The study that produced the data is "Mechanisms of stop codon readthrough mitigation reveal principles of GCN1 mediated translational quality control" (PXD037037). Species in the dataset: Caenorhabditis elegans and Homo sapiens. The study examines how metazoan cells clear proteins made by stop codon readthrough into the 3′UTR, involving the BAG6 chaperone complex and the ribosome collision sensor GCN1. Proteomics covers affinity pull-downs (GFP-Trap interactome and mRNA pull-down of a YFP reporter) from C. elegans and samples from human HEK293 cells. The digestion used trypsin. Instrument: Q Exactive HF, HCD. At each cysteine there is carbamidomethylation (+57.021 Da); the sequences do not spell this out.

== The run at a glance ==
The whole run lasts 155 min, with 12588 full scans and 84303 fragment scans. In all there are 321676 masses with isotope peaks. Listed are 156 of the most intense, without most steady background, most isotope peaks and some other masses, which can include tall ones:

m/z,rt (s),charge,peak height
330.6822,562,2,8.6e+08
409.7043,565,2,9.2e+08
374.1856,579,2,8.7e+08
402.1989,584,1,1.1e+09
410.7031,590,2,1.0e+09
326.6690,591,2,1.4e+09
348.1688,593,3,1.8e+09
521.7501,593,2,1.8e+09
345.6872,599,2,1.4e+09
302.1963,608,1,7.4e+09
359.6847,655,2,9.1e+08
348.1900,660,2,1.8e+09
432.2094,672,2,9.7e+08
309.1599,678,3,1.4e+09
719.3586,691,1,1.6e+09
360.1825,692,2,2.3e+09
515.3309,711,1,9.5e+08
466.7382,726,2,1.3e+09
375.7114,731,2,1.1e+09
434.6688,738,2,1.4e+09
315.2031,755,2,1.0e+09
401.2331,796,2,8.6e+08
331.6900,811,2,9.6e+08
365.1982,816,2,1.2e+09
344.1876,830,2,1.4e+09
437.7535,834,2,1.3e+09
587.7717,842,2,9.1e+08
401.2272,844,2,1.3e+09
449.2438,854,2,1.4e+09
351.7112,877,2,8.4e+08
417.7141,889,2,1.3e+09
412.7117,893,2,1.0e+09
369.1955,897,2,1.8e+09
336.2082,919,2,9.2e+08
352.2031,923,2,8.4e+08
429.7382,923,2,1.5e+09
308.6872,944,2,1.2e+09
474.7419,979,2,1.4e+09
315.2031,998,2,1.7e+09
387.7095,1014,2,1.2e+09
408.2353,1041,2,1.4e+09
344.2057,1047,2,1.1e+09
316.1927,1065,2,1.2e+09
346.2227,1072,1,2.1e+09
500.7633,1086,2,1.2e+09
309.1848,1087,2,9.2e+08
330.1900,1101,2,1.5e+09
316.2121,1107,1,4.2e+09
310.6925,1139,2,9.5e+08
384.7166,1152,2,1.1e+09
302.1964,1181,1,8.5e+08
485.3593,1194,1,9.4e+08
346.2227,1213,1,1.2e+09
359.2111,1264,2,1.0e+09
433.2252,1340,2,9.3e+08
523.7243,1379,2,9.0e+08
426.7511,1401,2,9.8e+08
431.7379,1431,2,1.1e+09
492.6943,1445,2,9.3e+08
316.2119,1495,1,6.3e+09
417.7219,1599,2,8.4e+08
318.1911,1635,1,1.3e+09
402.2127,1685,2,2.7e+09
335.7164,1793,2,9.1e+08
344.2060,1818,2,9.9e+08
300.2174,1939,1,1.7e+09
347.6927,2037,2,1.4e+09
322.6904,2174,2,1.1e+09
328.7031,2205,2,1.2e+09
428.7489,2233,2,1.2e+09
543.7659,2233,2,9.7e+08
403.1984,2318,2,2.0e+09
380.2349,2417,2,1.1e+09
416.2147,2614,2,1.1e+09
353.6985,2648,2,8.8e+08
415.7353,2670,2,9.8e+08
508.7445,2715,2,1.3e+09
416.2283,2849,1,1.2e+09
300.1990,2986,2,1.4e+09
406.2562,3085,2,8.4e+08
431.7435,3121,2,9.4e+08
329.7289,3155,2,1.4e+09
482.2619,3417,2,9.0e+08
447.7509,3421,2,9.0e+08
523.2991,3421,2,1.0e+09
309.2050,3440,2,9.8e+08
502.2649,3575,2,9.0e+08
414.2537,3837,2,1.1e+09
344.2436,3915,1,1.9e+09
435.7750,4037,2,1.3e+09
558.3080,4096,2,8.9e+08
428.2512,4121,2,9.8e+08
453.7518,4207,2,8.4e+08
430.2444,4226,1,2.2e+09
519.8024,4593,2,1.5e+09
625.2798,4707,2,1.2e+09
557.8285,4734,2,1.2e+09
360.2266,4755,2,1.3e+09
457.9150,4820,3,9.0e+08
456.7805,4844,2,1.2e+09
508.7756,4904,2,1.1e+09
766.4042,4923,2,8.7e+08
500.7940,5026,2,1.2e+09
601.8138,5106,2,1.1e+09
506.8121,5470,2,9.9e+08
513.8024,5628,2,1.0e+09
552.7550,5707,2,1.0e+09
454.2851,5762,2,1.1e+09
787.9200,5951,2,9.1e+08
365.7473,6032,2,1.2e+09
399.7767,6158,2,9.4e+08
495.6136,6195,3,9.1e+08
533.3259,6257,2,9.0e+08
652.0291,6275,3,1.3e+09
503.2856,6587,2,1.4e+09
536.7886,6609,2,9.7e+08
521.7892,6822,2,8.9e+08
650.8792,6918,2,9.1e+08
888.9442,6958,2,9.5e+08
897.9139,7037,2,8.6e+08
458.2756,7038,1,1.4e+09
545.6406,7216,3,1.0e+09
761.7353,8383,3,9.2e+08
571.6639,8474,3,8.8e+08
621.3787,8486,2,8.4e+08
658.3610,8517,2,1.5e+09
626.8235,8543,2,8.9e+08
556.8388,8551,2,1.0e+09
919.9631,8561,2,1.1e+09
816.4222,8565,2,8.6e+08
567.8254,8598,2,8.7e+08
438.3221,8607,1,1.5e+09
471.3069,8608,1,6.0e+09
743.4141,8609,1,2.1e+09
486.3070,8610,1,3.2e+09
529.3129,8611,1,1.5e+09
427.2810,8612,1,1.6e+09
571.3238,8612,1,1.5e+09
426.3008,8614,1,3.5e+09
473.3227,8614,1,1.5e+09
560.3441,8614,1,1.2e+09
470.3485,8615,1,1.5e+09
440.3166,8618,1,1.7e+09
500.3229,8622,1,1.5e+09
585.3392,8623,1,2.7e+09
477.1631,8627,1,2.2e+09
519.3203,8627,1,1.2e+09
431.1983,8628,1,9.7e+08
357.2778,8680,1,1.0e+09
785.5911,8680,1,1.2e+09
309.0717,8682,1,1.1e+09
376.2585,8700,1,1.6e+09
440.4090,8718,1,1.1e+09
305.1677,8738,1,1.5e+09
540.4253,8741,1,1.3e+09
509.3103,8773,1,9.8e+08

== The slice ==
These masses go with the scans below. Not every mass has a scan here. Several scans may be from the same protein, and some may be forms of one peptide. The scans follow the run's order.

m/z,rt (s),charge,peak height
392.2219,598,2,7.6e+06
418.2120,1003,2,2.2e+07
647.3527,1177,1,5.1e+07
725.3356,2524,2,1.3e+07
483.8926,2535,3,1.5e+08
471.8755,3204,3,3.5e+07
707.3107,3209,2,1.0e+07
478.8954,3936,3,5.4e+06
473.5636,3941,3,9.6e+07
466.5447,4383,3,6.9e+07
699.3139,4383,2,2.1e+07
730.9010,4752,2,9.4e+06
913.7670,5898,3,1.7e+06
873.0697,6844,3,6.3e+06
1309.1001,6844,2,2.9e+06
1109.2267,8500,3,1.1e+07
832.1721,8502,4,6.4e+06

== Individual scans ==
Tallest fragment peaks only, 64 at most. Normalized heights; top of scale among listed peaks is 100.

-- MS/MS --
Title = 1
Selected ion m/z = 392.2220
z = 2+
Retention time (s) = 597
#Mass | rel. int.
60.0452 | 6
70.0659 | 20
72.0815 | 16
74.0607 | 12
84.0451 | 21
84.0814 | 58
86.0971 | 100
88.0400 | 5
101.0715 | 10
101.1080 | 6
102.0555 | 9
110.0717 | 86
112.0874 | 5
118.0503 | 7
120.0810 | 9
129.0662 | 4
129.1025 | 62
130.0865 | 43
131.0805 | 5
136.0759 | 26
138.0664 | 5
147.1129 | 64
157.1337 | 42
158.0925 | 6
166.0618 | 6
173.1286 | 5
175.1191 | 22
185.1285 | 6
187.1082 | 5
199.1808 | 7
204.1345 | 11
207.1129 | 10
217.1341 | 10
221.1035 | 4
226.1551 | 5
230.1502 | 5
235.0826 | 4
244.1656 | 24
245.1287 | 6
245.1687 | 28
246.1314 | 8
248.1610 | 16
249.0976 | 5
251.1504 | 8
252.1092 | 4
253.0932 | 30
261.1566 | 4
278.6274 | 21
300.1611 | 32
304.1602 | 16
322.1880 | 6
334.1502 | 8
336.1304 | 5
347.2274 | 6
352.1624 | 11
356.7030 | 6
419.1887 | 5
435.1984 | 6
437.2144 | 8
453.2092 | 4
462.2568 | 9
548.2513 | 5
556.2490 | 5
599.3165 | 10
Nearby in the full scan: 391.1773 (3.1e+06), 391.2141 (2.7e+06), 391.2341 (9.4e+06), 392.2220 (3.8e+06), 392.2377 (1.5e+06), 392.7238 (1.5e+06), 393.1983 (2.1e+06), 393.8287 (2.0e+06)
First choice: ALHDVTK [0.99]
Peak labels: [(147.1129, "y(1)"), (248.1610, "y(2)"), (347.2274, "y(3)"), (462.2568, "y(4)"), (599.3165, "y(5)"), (300.1611, "y(5)^2"), (356.7030, "y(6)^2"), (185.1285, "b(2)"), (322.1880, "b(3)"), (437.2144, "b(4)"), (129.1025, "y(1)-18"), (130.0865, "y(1)-17"), (230.1502, "y(2)-18"), (157.1337, "a(2)"), (251.1504, "internal LH"), (253.0932, "internal HD"), (352.1624, "internal HDV"), (453.2092, "internal HDVT"), (72.0815, "immonium V"), (74.0607, "immonium T"), (84.0814, "immonium K-17"), (86.0971, "immonium L/I"), (88.0400, "immonium D"), (101.1080, "immonium K"), (110.0717, "immonium H")]

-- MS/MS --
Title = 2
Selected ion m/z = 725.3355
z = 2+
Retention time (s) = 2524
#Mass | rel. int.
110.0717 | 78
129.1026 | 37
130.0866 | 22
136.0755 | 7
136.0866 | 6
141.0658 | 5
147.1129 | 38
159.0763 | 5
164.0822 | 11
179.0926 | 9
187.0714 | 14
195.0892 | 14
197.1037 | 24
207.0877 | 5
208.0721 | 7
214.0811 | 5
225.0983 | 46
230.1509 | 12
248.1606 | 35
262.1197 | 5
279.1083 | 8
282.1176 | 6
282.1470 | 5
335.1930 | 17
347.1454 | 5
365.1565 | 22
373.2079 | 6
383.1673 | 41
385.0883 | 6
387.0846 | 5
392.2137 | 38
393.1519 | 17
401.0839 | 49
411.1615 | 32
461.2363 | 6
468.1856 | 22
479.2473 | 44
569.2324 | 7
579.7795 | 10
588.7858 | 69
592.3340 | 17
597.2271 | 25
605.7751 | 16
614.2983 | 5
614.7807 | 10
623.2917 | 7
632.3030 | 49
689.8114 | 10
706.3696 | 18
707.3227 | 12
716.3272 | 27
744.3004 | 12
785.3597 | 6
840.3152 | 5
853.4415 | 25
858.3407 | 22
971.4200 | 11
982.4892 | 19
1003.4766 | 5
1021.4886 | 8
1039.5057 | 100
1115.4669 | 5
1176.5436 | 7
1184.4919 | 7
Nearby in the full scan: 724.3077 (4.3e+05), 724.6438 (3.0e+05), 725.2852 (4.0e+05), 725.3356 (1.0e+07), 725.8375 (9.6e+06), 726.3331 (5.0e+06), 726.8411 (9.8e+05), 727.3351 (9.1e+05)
First choice: ADSHGEFNLSGSTK [0.99]
Peak labels: [(147.1129, "y(1)"), (248.1606, "y(2)"), (335.1930, "y(3)"), (392.2137, "y(4)"), (479.2473, "y(5)"), (592.3340, "y(6)"), (706.3696, "y(7)"), (853.4415, "y(8)"), (982.4892, "y(9)"), (1039.5057, "y(10)"), (588.7858, "y(11)^2"), (632.3030, "y(12)^2"), (689.8114, "y(13)^2"), (187.0714, "b(2)"), (411.1615, "b(4)"), (468.1856, "b(5)"), (597.2271, "b(6)"), (744.3004, "b(7)"), (858.3407, "b(8)"), (971.4200, "b(9)"), (1115.4669, "b(11)"), (129.1026, "y(1)-18"), (130.0866, "y(1)-17"), (230.1509, "y(2)-18"), (461.2363, "y(5)-18"), (1021.4886, "y(10)-18"), (579.7795, "y(11)-18^2"), (623.2917, "y(12)-18^2"), (393.1519, "b(4)-18"), (840.3152, "b(8)-18"), (1184.4919, "b(12)-18"), (159.0763, "a(2)"), (383.1673, "a(4)"), (569.2324, "a(6)"), (716.3272, "p-18^2"), (195.0892, "internal HG"), (197.1037, "internal SH-28"), (207.0877, "internal SH-18"), (225.0983, "internal SH"), (262.1197, "internal FN"), (282.1176, "internal SHG"), (110.0717, "immonium H")]

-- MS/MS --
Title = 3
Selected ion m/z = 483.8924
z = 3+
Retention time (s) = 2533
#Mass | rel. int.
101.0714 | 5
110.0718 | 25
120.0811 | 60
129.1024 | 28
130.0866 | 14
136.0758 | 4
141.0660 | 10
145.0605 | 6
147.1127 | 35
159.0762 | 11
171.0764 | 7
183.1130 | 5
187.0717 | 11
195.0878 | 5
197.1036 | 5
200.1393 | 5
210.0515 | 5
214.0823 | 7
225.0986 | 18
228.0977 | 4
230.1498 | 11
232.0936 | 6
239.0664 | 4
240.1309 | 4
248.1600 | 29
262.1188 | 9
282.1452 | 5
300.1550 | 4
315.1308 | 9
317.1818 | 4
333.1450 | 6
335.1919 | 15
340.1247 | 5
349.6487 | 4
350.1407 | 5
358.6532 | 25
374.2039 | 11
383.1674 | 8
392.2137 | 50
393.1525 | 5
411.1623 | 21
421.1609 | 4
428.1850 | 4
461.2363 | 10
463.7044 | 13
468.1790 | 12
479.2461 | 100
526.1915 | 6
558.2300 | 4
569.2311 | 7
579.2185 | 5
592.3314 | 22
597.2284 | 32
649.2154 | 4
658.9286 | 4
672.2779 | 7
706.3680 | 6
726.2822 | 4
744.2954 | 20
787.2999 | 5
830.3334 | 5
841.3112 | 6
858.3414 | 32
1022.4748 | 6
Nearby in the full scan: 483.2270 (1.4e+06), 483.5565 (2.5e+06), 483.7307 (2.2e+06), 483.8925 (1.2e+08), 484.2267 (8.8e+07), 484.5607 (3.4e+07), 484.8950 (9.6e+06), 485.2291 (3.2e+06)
Same neutral mass as scan 2, in a different charge state and at about the same time. Shared peaks include scan 2's b(8), y(1), y(2), y(3), y(4), y(5), y(6) and y(7).
First choice: ADSHGEFNLSGSTK [0.99]
Peak labels: [(147.1127, "y(1)"), (248.1600, "y(2)"), (335.1919, "y(3)"), (392.2137, "y(4)"), (479.2461, "y(5)"), (240.1309, "y(5)^2"), (592.3314, "y(6)"), (706.3680, "y(7)"), (187.0717, "b(2)"), (411.1623, "b(4)"), (468.1790, "b(5)"), (597.2284, "b(6)"), (744.2954, "b(7)"), (858.3414, "b(8)"), (129.1024, "y(1)-18"), (130.0866, "y(1)-17"), (230.1498, "y(2)-18"), (317.1818, "y(3)-18"), (374.2039, "y(4)-18"), (461.2363, "y(5)-18"), (1022.4748, "y(10)-17"), (393.1525, "b(4)-18"), (579.2185, "b(6)-18"), (726.2822, "b(7)-18"), (841.3112, "b(8)-17"), (421.1609, "b(8)-17^2"), (159.0762, "a(2)"), (383.1674, "a(4)"), (569.2311, "a(6)"), (145.0605, "internal SG"), (195.0878, "internal HG"), (197.1036, "internal SH-28"), (214.0823, "internal SGS-18"), (225.0986, "internal SH"), (232.0936, "internal SGS"), (262.1188, "internal FN"), (340.1247, "internal DSH"), (110.0718, "immonium H"), (120.0811, "immonium F")]

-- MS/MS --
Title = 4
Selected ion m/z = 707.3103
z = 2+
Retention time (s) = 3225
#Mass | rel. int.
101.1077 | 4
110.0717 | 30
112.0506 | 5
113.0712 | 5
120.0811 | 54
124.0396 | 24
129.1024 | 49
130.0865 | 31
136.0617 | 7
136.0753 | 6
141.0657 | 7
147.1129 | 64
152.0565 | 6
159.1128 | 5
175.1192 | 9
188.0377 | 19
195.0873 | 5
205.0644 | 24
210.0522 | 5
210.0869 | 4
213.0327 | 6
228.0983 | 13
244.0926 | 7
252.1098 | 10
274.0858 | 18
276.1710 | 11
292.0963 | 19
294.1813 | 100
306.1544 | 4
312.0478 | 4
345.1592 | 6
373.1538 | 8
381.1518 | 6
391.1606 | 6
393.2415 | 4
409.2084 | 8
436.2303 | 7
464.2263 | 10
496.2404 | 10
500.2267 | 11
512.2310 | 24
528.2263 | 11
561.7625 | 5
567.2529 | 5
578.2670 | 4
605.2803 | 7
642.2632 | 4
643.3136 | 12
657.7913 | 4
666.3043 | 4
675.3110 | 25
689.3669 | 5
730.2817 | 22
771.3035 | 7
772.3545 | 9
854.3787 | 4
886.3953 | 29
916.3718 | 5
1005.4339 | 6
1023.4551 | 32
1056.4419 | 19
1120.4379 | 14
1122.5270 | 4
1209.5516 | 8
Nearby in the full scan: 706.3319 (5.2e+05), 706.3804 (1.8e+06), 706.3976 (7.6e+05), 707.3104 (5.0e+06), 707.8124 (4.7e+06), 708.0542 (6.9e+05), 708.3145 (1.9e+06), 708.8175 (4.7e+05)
First choice: GM(ox)SVHNEFSDFK [0.99]
Peak labels: [(147.1129, "y(1)"), (294.1813, "y(2)"), (409.2084, "y(3)"), (496.2404, "y(4)"), (643.3136, "y(5)"), (772.3545, "y(6)"), (886.3953, "y(7)"), (1023.4551, "y(8)"), (512.2310, "y(8)^2"), (1122.5270, "y(9)"), (561.7625, "y(9)^2"), (1209.5516, "y(10)"), (605.2803, "y(10)^2"), (205.0644, "b(2)"), (292.0963, "b(3)"), (391.1606, "b(4)"), (528.2263, "b(5)"), (642.2632, "b(6)"), (771.3035, "b(7)"), (1120.4379, "b(10)"), (129.1024, "y(1)-18"), (130.0865, "y(1)-17"), (276.1710, "y(2)-18"), (1005.4339, "y(8)-18"), (141.0657, "b(2)-64"), (228.0983, "b(3)-64"), (274.0858, "b(3)-18"), (373.1538, "b(4)-18"), (464.2263, "b(5)-64"), (578.2670, "b(6)-64"), (854.3787, "b(8)-64"), (1056.4419, "b(10)-64"), (500.2267, "a(5)"), (675.3110, "p-64^2"), (244.0926, "internal NE"), (252.1098, "internal HN"), (381.1518, "internal HNE"), (101.1077, "immonium K"), (110.0717, "immonium H"), (120.0811, "immonium F")]

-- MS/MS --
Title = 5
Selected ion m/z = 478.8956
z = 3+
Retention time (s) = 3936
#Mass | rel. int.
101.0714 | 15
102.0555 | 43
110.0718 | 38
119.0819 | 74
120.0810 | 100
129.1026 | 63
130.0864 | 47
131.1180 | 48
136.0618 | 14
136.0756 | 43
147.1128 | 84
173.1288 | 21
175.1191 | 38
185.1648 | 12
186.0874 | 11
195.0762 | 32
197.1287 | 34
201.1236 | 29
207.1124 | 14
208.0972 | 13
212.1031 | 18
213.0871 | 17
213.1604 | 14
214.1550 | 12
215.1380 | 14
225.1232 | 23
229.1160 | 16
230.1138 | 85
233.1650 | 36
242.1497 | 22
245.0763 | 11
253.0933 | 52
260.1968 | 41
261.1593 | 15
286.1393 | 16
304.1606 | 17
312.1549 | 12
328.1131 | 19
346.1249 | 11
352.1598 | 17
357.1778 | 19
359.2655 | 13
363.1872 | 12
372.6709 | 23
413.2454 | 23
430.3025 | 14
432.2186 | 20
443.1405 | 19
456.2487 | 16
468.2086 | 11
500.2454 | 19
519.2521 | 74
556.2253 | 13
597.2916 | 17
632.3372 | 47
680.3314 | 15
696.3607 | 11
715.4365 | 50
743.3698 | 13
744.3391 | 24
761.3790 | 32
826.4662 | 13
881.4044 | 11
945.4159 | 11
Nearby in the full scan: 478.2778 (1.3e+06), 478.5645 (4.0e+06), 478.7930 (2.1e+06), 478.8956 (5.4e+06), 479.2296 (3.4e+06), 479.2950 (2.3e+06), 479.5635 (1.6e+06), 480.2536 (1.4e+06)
First choice: TQIFSNPM(ox)HTDK [0.99]
Peak labels: [(147.1128, "y(1)"), (363.1872, "y(3)"), (500.2454, "y(4)"), (744.3391, "y(6)"), (372.6709, "y(6)^2"), (945.4159, "y(8)"), (230.1138, "b(2)"), (129.1026, "y(1)-18"), (130.0864, "y(1)-17"), (680.3314, "y(6)-64"), (212.1031, "b(2)-18"), (213.0871, "b(2)-17"), (101.0714, "immonium Q"), (110.0718, "immonium H"), (120.0810, "immonium F")]

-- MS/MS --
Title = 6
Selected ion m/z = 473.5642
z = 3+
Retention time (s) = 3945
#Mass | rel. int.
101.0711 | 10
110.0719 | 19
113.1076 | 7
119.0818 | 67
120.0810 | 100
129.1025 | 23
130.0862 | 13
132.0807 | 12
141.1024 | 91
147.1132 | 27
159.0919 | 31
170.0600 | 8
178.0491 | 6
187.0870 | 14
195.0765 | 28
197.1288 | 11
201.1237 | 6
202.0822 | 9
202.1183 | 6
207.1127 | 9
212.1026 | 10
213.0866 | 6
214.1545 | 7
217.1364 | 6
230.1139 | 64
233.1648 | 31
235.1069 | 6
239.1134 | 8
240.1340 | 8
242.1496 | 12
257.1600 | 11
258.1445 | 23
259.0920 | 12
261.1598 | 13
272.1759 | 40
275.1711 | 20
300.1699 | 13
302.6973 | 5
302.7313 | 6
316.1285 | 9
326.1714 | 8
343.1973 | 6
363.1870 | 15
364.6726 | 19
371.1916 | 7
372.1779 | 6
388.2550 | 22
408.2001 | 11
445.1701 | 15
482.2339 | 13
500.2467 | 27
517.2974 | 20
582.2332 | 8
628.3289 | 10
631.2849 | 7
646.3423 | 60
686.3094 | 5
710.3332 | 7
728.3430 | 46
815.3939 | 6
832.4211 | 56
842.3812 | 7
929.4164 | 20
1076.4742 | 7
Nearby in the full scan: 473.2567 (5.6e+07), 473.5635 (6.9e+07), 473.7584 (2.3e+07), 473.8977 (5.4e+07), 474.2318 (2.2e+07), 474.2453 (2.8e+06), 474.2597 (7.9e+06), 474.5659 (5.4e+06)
Relative to scan 5, the neutral mass is about 15.99 Da lighter. Recurring here: that scan's b(2), y(1), y(3) and y(4). Moved by the same mass, divided by the ion's charge: that scan's y(6) to 728.3430, y(6)^2 to 364.6726, y(8) to 929.4164.
First choice: TQIFSNPMHTDK [0.99]
Peak labels: [(147.1132, "y(1)"), (363.1870, "y(3)"), (500.2467, "y(4)"), (631.2849, "y(5)"), (728.3430, "y(6)"), (364.6726, "y(6)^2"), (842.3812, "y(7)"), (929.4164, "y(8)"), (1076.4742, "y(9)"), (230.1139, "b(2)"), (343.1973, "b(3)"), (129.1025, "y(1)-18"), (130.0862, "y(1)-17"), (482.2339, "y(4)-18"), (710.3332, "y(6)-18"), (212.1026, "b(2)-18"), (213.0866, "b(2)-17"), (326.1714, "b(3)-17"), (202.1183, "a(2)"), (582.2332, "internal PMHTD"), (101.0711, "immonium Q"), (110.0719, "immonium H"), (120.0810, "immonium F")]

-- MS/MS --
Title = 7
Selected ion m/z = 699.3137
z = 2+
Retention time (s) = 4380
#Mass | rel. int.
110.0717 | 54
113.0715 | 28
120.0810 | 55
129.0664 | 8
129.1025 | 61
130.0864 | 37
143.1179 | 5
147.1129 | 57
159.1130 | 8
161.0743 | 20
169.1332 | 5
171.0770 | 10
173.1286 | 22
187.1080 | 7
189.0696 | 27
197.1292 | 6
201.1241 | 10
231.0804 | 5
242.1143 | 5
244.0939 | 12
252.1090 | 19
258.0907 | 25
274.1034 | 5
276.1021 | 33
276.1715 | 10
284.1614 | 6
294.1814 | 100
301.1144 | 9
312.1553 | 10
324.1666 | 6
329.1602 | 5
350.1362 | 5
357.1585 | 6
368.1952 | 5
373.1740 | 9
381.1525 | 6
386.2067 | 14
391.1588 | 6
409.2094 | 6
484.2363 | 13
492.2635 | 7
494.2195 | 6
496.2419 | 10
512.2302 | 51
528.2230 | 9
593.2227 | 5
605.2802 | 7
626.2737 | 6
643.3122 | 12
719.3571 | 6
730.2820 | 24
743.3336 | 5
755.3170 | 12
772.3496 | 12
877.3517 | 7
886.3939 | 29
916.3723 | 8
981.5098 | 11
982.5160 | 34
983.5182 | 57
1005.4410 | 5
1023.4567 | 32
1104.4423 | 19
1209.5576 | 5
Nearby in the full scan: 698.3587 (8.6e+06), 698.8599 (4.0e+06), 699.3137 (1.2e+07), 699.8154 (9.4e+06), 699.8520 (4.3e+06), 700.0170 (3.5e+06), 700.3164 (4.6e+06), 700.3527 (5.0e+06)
Against scan 4, this peptide measures about 15.99 Da lighter. Recurring here: that scan's y(3), y(4), y(5), y(6), y(7), y(8), y(10) and y(10)^2. Shifted by that mass: scan 4's b(2) to 189.0696, b(3) to 276.1021, b(5) to 512.2302, b(6) to 626.2737, b(7) to 755.3170.
First choice: GMSVHNEFSDFK [0.99]
Peak labels: [(147.1129, "y(1)"), (294.1814, "y(2)"), (409.2094, "y(3)"), (496.2419, "y(4)"), (643.3122, "y(5)"), (772.3496, "y(6)"), (886.3939, "y(7)"), (1023.4567, "y(8)"), (1209.5576, "y(10)"), (605.2802, "y(10)^2"), (189.0696, "b(2)"), (276.1021, "b(3)"), (512.2302, "b(5)"), (626.2737, "b(6)"), (755.3170, "b(7)"), (1104.4423, "b(10)"), (129.1025, "y(1)-18"), (130.0864, "y(1)-17"), (276.1715, "y(2)-18"), (1005.4410, "y(8)-18"), (258.0907, "b(3)-18"), (357.1585, "b(4)-18"), (494.2195, "b(5)-18"), (161.0743, "a(2)"), (484.2363, "a(5)"), (159.1130, "internal SV-28"), (187.1080, "internal SV"), (244.0939, "internal NE"), (252.1090, "internal HN"), (324.1666, "internal SVH"), (350.1362, "internal FSD"), (381.1525, "internal HNE"), (528.2230, "internal HNEF"), (110.0717, "immonium H"), (120.0810, "immonium F")]

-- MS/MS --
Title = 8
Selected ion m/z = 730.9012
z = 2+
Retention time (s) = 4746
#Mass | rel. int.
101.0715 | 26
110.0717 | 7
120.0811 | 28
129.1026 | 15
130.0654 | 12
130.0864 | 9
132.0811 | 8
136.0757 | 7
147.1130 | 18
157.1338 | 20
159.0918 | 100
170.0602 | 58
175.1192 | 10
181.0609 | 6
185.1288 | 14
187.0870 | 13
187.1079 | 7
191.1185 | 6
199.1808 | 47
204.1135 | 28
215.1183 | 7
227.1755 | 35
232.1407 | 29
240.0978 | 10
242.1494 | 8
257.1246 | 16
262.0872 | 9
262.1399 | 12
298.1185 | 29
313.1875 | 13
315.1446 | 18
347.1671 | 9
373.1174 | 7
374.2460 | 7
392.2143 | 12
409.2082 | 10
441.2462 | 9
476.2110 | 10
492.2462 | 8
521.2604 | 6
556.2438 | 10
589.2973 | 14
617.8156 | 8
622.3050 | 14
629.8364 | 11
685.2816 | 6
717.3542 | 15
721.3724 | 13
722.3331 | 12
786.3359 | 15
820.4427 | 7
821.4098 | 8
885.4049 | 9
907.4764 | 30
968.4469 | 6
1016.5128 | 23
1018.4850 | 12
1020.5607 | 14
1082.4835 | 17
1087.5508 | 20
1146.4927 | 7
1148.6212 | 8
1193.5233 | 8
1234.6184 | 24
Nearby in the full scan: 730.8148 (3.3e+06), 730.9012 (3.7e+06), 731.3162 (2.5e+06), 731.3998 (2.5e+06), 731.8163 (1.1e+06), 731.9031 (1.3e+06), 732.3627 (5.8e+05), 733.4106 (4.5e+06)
First choice: ALQQISVVTESGTK [0.99]
Peak labels: [(147.1130, "y(1)"), (392.2143, "y(4)"), (521.2604, "y(5)"), (622.3050, "y(6)"), (721.3724, "y(7)"), (820.4427, "y(8)"), (907.4764, "y(9)"), (1020.5607, "y(10)"), (1148.6212, "y(11)"), (185.1288, "b(2)"), (313.1875, "b(3)"), (441.2462, "b(4)"), (129.1026, "y(1)-18"), (130.0864, "y(1)-17"), (629.8364, "y(12)-18^2"), (157.1338, "a(2)"), (101.0715, "immonium Q")]

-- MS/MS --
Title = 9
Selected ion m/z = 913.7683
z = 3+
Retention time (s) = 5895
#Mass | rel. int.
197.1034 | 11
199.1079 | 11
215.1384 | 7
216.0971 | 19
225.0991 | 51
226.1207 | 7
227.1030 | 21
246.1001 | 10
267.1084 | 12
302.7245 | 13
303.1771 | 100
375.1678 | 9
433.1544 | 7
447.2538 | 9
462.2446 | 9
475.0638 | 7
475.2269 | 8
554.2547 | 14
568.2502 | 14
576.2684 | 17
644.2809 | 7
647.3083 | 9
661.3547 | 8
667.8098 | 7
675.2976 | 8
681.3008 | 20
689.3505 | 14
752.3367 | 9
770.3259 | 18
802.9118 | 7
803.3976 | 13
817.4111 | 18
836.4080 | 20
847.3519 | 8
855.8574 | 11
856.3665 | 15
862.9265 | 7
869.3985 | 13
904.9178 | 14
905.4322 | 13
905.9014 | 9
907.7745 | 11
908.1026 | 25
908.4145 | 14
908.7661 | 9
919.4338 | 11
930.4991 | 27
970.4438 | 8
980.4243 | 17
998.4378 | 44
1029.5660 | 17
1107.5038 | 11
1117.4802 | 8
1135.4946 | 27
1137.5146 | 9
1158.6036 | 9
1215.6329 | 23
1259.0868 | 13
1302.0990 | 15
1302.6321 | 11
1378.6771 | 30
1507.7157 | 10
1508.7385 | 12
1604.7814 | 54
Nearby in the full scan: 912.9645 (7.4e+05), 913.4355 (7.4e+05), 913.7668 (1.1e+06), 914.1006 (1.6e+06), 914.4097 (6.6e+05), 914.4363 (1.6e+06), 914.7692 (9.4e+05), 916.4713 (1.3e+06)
First choice: HSCNGTIVEHPEYGEVIQLTGDQR [0.99]
Peak labels: [(303.1771, "y(2)"), (475.2269, "y(4)"), (576.2684, "y(5)"), (689.3505, "y(6)"), (817.4111, "y(7)"), (930.4991, "y(8)"), (1029.5660, "y(9)"), (1158.6036, "y(10)"), (1215.6329, "y(11)"), (1378.6771, "y(12)"), (1507.7157, "y(13)"), (1604.7814, "y(14)"), (802.9118, "y(14)^2"), (225.0991, "b(2)"), (770.3259, "b(7)"), (869.3985, "b(8)"), (998.4378, "b(9)"), (1135.4946, "b(10)"), (568.2502, "b(10)^2"), (681.3008, "b(12)^2"), (855.8574, "b(15)^2"), (862.9265, "y(15)-17^2"), (980.4243, "b(9)-18"), (1117.4802, "b(10)-18"), (847.3519, "b(15)-17^2"), (197.1034, "a(2)"), (970.4438, "a(9)"), (1107.5038, "a(10)"), (907.7745, "p-18^3"), (908.1026, "p-17^3"), (199.1079, "internal PE-28"), (215.1384, "internal TI"), (227.1030, "internal PE"), (267.1084, "internal EH"), (675.2976, "internal PEYGEV"), (856.3665, "b(15)^2+i")]

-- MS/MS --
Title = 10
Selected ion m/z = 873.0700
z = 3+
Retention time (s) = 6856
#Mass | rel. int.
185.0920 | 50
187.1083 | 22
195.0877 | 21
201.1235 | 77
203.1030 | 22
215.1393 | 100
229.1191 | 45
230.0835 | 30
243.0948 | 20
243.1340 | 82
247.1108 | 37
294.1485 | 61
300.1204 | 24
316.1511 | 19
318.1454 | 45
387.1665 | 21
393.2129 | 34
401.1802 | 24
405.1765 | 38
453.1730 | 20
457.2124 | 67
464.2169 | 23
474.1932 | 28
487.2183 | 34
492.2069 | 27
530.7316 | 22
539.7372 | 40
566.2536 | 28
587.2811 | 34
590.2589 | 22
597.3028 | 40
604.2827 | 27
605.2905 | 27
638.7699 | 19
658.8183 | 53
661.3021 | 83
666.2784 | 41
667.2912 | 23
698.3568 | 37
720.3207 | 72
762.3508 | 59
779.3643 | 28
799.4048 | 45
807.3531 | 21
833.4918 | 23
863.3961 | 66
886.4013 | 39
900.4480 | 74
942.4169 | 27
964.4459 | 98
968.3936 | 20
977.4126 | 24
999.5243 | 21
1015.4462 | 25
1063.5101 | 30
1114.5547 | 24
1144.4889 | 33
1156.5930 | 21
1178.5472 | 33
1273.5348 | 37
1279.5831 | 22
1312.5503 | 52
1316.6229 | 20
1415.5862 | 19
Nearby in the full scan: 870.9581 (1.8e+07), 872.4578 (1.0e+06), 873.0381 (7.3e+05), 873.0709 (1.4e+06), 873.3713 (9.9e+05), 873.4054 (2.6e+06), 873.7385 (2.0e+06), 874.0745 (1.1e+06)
First choice: IEPGYSSIDSSTTTDVTTTGFYM(ox)K [0.99]
Peak labels: [(294.1485, "y(2)"), (457.2124, "y(3)"), (604.2827, "y(4)"), (661.3021, "y(5)"), (762.3508, "y(6)"), (863.3961, "y(7)"), (964.4459, "y(8)"), (1063.5101, "y(9)"), (1178.5472, "y(10)"), (1279.5831, "y(11)"), (243.1340, "b(2)"), (393.2129, "y(3)-64"), (597.3028, "y(5)-64"), (799.4048, "y(7)-64"), (900.4480, "y(8)-64"), (215.1393, "a(2)"), (316.1511, "internal SID"), (318.1454, "internal PGY"), (405.1765, "internal PGYS"), (492.2069, "internal PGYSS"), (605.2905, "internal PGYSSI")]

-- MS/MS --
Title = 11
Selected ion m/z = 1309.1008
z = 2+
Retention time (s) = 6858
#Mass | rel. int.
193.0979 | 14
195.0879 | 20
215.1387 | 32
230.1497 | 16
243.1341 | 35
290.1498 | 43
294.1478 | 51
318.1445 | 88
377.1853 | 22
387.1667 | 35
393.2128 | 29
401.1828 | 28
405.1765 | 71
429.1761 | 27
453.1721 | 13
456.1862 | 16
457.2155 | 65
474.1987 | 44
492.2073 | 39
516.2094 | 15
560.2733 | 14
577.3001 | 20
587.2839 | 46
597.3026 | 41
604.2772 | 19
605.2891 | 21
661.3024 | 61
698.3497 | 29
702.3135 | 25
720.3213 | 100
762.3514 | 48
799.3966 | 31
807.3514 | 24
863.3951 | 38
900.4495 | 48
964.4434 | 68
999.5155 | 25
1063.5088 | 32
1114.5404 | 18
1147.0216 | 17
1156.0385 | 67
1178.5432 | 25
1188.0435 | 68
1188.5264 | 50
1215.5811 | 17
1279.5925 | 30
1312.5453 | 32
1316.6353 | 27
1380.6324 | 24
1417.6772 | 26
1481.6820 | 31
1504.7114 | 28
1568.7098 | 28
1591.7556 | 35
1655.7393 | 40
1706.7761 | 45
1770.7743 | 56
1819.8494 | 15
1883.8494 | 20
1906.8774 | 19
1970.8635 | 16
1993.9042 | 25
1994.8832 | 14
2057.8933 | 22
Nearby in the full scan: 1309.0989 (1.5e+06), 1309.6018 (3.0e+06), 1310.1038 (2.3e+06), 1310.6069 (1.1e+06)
Same neutral mass as scan 10, in a different charge state and at about the same time. Shared peaks include scan 10's y(4), y(5), y(6), y(7), y(8), y(9), y(10) and y(11).
First choice: IEPGYSSIDSSTTTDVTTTGFYM(ox)K [0.99]
Peak labels: [(294.1478, "y(2)"), (457.2155, "y(3)"), (604.2772, "y(4)"), (661.3024, "y(5)"), (762.3514, "y(6)"), (863.3951, "y(7)"), (964.4434, "y(8)"), (1063.5088, "y(9)"), (1178.5432, "y(10)"), (1279.5925, "y(11)"), (1380.6324, "y(12)"), (1481.6820, "y(13)"), (1568.7098, "y(14)"), (1655.7393, "y(15)"), (1770.7743, "y(16)"), (1883.8494, "y(17)"), (1970.8635, "y(18)"), (2057.8933, "y(19)"), (1188.0435, "y(22)^2"), (243.1341, "b(2)"), (560.2733, "b(5)"), (230.1497, "y(2)-64"), (393.2128, "y(3)-64"), (597.3026, "y(5)-64"), (698.3497, "y(6)-64"), (799.3966, "y(7)-64"), (900.4495, "y(8)-64"), (999.5155, "y(9)-64"), (1114.5404, "y(10)-64"), (1215.5811, "y(11)-64"), (1316.6353, "y(12)-64"), (1417.6772, "y(13)-64"), (1504.7114, "y(14)-64"), (1591.7556, "y(15)-64"), (1706.7761, "y(16)-64"), (1819.8494, "y(17)-64"), (1906.8774, "y(18)-64"), (1156.0385, "y(22)-64^2"), (215.1387, "a(2)"), (318.1445, "internal PGY"), (405.1765, "internal PGYS"), (492.2073, "internal PGYSS"), (605.2891, "internal PGYSSI")]

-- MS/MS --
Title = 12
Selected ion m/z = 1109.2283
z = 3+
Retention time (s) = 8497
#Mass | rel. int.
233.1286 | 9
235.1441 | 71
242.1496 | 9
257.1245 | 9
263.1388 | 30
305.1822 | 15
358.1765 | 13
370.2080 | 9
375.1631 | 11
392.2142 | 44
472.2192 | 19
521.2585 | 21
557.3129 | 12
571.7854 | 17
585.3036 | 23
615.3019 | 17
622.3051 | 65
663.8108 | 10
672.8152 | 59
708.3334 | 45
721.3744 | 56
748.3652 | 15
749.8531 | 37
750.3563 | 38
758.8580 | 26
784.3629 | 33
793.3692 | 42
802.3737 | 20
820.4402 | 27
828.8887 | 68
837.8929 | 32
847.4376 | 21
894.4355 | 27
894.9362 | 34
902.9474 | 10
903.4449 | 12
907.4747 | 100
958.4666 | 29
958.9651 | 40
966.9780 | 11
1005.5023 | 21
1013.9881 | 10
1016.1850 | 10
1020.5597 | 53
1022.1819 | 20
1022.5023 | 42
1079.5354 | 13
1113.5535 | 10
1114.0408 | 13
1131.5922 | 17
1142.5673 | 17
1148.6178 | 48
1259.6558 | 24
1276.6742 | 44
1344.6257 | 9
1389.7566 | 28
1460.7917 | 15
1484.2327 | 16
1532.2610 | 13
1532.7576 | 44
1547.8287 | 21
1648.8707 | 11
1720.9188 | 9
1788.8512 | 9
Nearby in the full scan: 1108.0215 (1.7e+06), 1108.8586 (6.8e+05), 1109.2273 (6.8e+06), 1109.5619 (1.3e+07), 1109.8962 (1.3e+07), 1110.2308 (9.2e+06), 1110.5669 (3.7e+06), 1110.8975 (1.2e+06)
Against scan 8, the neutral mass is about 1864.88 Da heavier. The peaks in common include scan 8's y(4), y(5), y(6), y(7), y(8), y(9), y(10) and y(11).
First choice: VYPPYNIYVSAHSDATSALQQISVVTESGTK [0.99]
Peak labels: [(305.1822, "y(3)"), (392.2142, "y(4)"), (521.2585, "y(5)"), (622.3051, "y(6)"), (721.3744, "y(7)"), (820.4402, "y(8)"), (907.4747, "y(9)"), (1020.5597, "y(10)"), (1148.6178, "y(11)"), (1276.6742, "y(12)"), (1389.7566, "y(13)"), (1460.7917, "y(14)"), (1547.8287, "y(15)"), (1648.8707, "y(16)"), (1532.2610, "y(29)^2"), (263.1388, "b(2)"), (847.4376, "b(7)"), (1131.5922, "y(11)-17"), (1259.6558, "y(12)-17"), (235.1441, "a(2)"), (242.1496, "internal LQ"), (257.1245, "internal QQ"), (358.1765, "internal YPP"), (370.2080, "internal LQQ"), (472.2192, "internal PPYN"), (585.3036, "internal PPYNI"), (748.3652, "internal PPYNIY"), (1532.7576, "y(29)^2+i")]

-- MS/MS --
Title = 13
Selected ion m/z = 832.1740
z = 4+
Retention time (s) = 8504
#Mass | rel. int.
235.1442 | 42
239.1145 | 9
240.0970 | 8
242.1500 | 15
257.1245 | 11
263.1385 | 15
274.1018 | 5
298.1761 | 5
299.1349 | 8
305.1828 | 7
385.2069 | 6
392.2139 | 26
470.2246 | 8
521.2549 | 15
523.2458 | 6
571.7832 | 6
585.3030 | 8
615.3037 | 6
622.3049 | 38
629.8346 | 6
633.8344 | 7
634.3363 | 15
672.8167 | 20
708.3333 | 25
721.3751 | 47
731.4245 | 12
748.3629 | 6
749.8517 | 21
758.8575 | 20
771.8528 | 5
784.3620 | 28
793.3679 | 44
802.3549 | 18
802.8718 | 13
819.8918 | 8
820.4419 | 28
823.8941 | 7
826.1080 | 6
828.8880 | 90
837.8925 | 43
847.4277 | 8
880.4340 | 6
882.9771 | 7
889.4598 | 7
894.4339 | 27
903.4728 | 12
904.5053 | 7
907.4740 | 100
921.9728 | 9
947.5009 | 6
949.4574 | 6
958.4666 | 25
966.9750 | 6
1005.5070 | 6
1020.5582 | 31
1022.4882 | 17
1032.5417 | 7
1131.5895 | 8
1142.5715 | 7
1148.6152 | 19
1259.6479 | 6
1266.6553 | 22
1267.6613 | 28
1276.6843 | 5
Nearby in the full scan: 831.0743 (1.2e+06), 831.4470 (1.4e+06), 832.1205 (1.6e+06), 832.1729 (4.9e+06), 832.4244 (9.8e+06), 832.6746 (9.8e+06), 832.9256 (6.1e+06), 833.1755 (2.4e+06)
The same neutral mass as scan 12, at another charge and at about the same time. Recurring here: scan 12's y(5), y(6), y(7), y(8), y(9), y(10), y(11) and y(12).
First choice: VYPPYNIYVSAHSDATSALQQISVVTESGTK [0.90]
Peak labels: [(305.1828, "y(3)"), (392.2139, "y(4)"), (521.2549, "y(5)"), (622.3049, "y(6)"), (721.3751, "y(7)"), (820.4419, "y(8)"), (907.4740, "y(9)"), (1020.5582, "y(10)"), (1148.6152, "y(11)"), (1276.6843, "y(12)"), (263.1385, "b(2)"), (847.4277, "b(7)"), (889.4598, "y(9)-18"), (1131.5895, "y(11)-17"), (1259.6479, "y(12)-17"), (629.8346, "y(12)-18^2"), (235.1442, "a(2)"), (274.1018, "internal SDA"), (585.3030, "internal PPYNI"), (748.3629, "internal PPYNIY")]

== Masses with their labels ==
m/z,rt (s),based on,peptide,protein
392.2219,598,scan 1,ALHDVTK,got-2.1
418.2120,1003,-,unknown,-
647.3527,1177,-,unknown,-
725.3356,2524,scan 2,ADSHGEFNLSGSTK,ttr-2
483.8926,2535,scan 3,ADSHGEFNLSGSTK,ttr-2
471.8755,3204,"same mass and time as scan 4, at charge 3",GM(ox)SVHNEFSDFK,irg-8
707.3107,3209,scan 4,GM(ox)SVHNEFSDFK,irg-8
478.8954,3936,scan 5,TQIFSNPM(ox)HTDK,irg-8
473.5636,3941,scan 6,TQIFSNPMHTDK,irg-8
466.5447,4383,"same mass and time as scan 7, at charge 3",GMSVHNEFSDFK,irg-8
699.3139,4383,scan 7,GMSVHNEFSDFK,irg-8
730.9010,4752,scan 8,ALQQISVVTESGTK,irg-8
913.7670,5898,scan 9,HSCNGTIVEHPEYGEVIQLTGDQR,eif-1
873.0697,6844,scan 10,IEPGYSSIDSSTTTDVTTTGFYM(ox)K,irg-8
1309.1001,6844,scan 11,IEPGYSSIDSSTTTDVTTTGFYM(ox)K,irg-8
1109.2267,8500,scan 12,VYPPYNIYVSAHSDATSALQQISVVTESGTK,irg-8
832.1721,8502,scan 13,VYPPYNIYVSAHSDATSALQQISVVTESGTK,irg-8

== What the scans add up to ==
- Scans 4, 5, 6, 7, 8, 10, 11, 12 and 13: 5 peptides of CUB_2 domain-containing protein (irg-8, H2L0Q1). These scans cover residues 30-72, 194-205 and 235-258 of its 386 residues.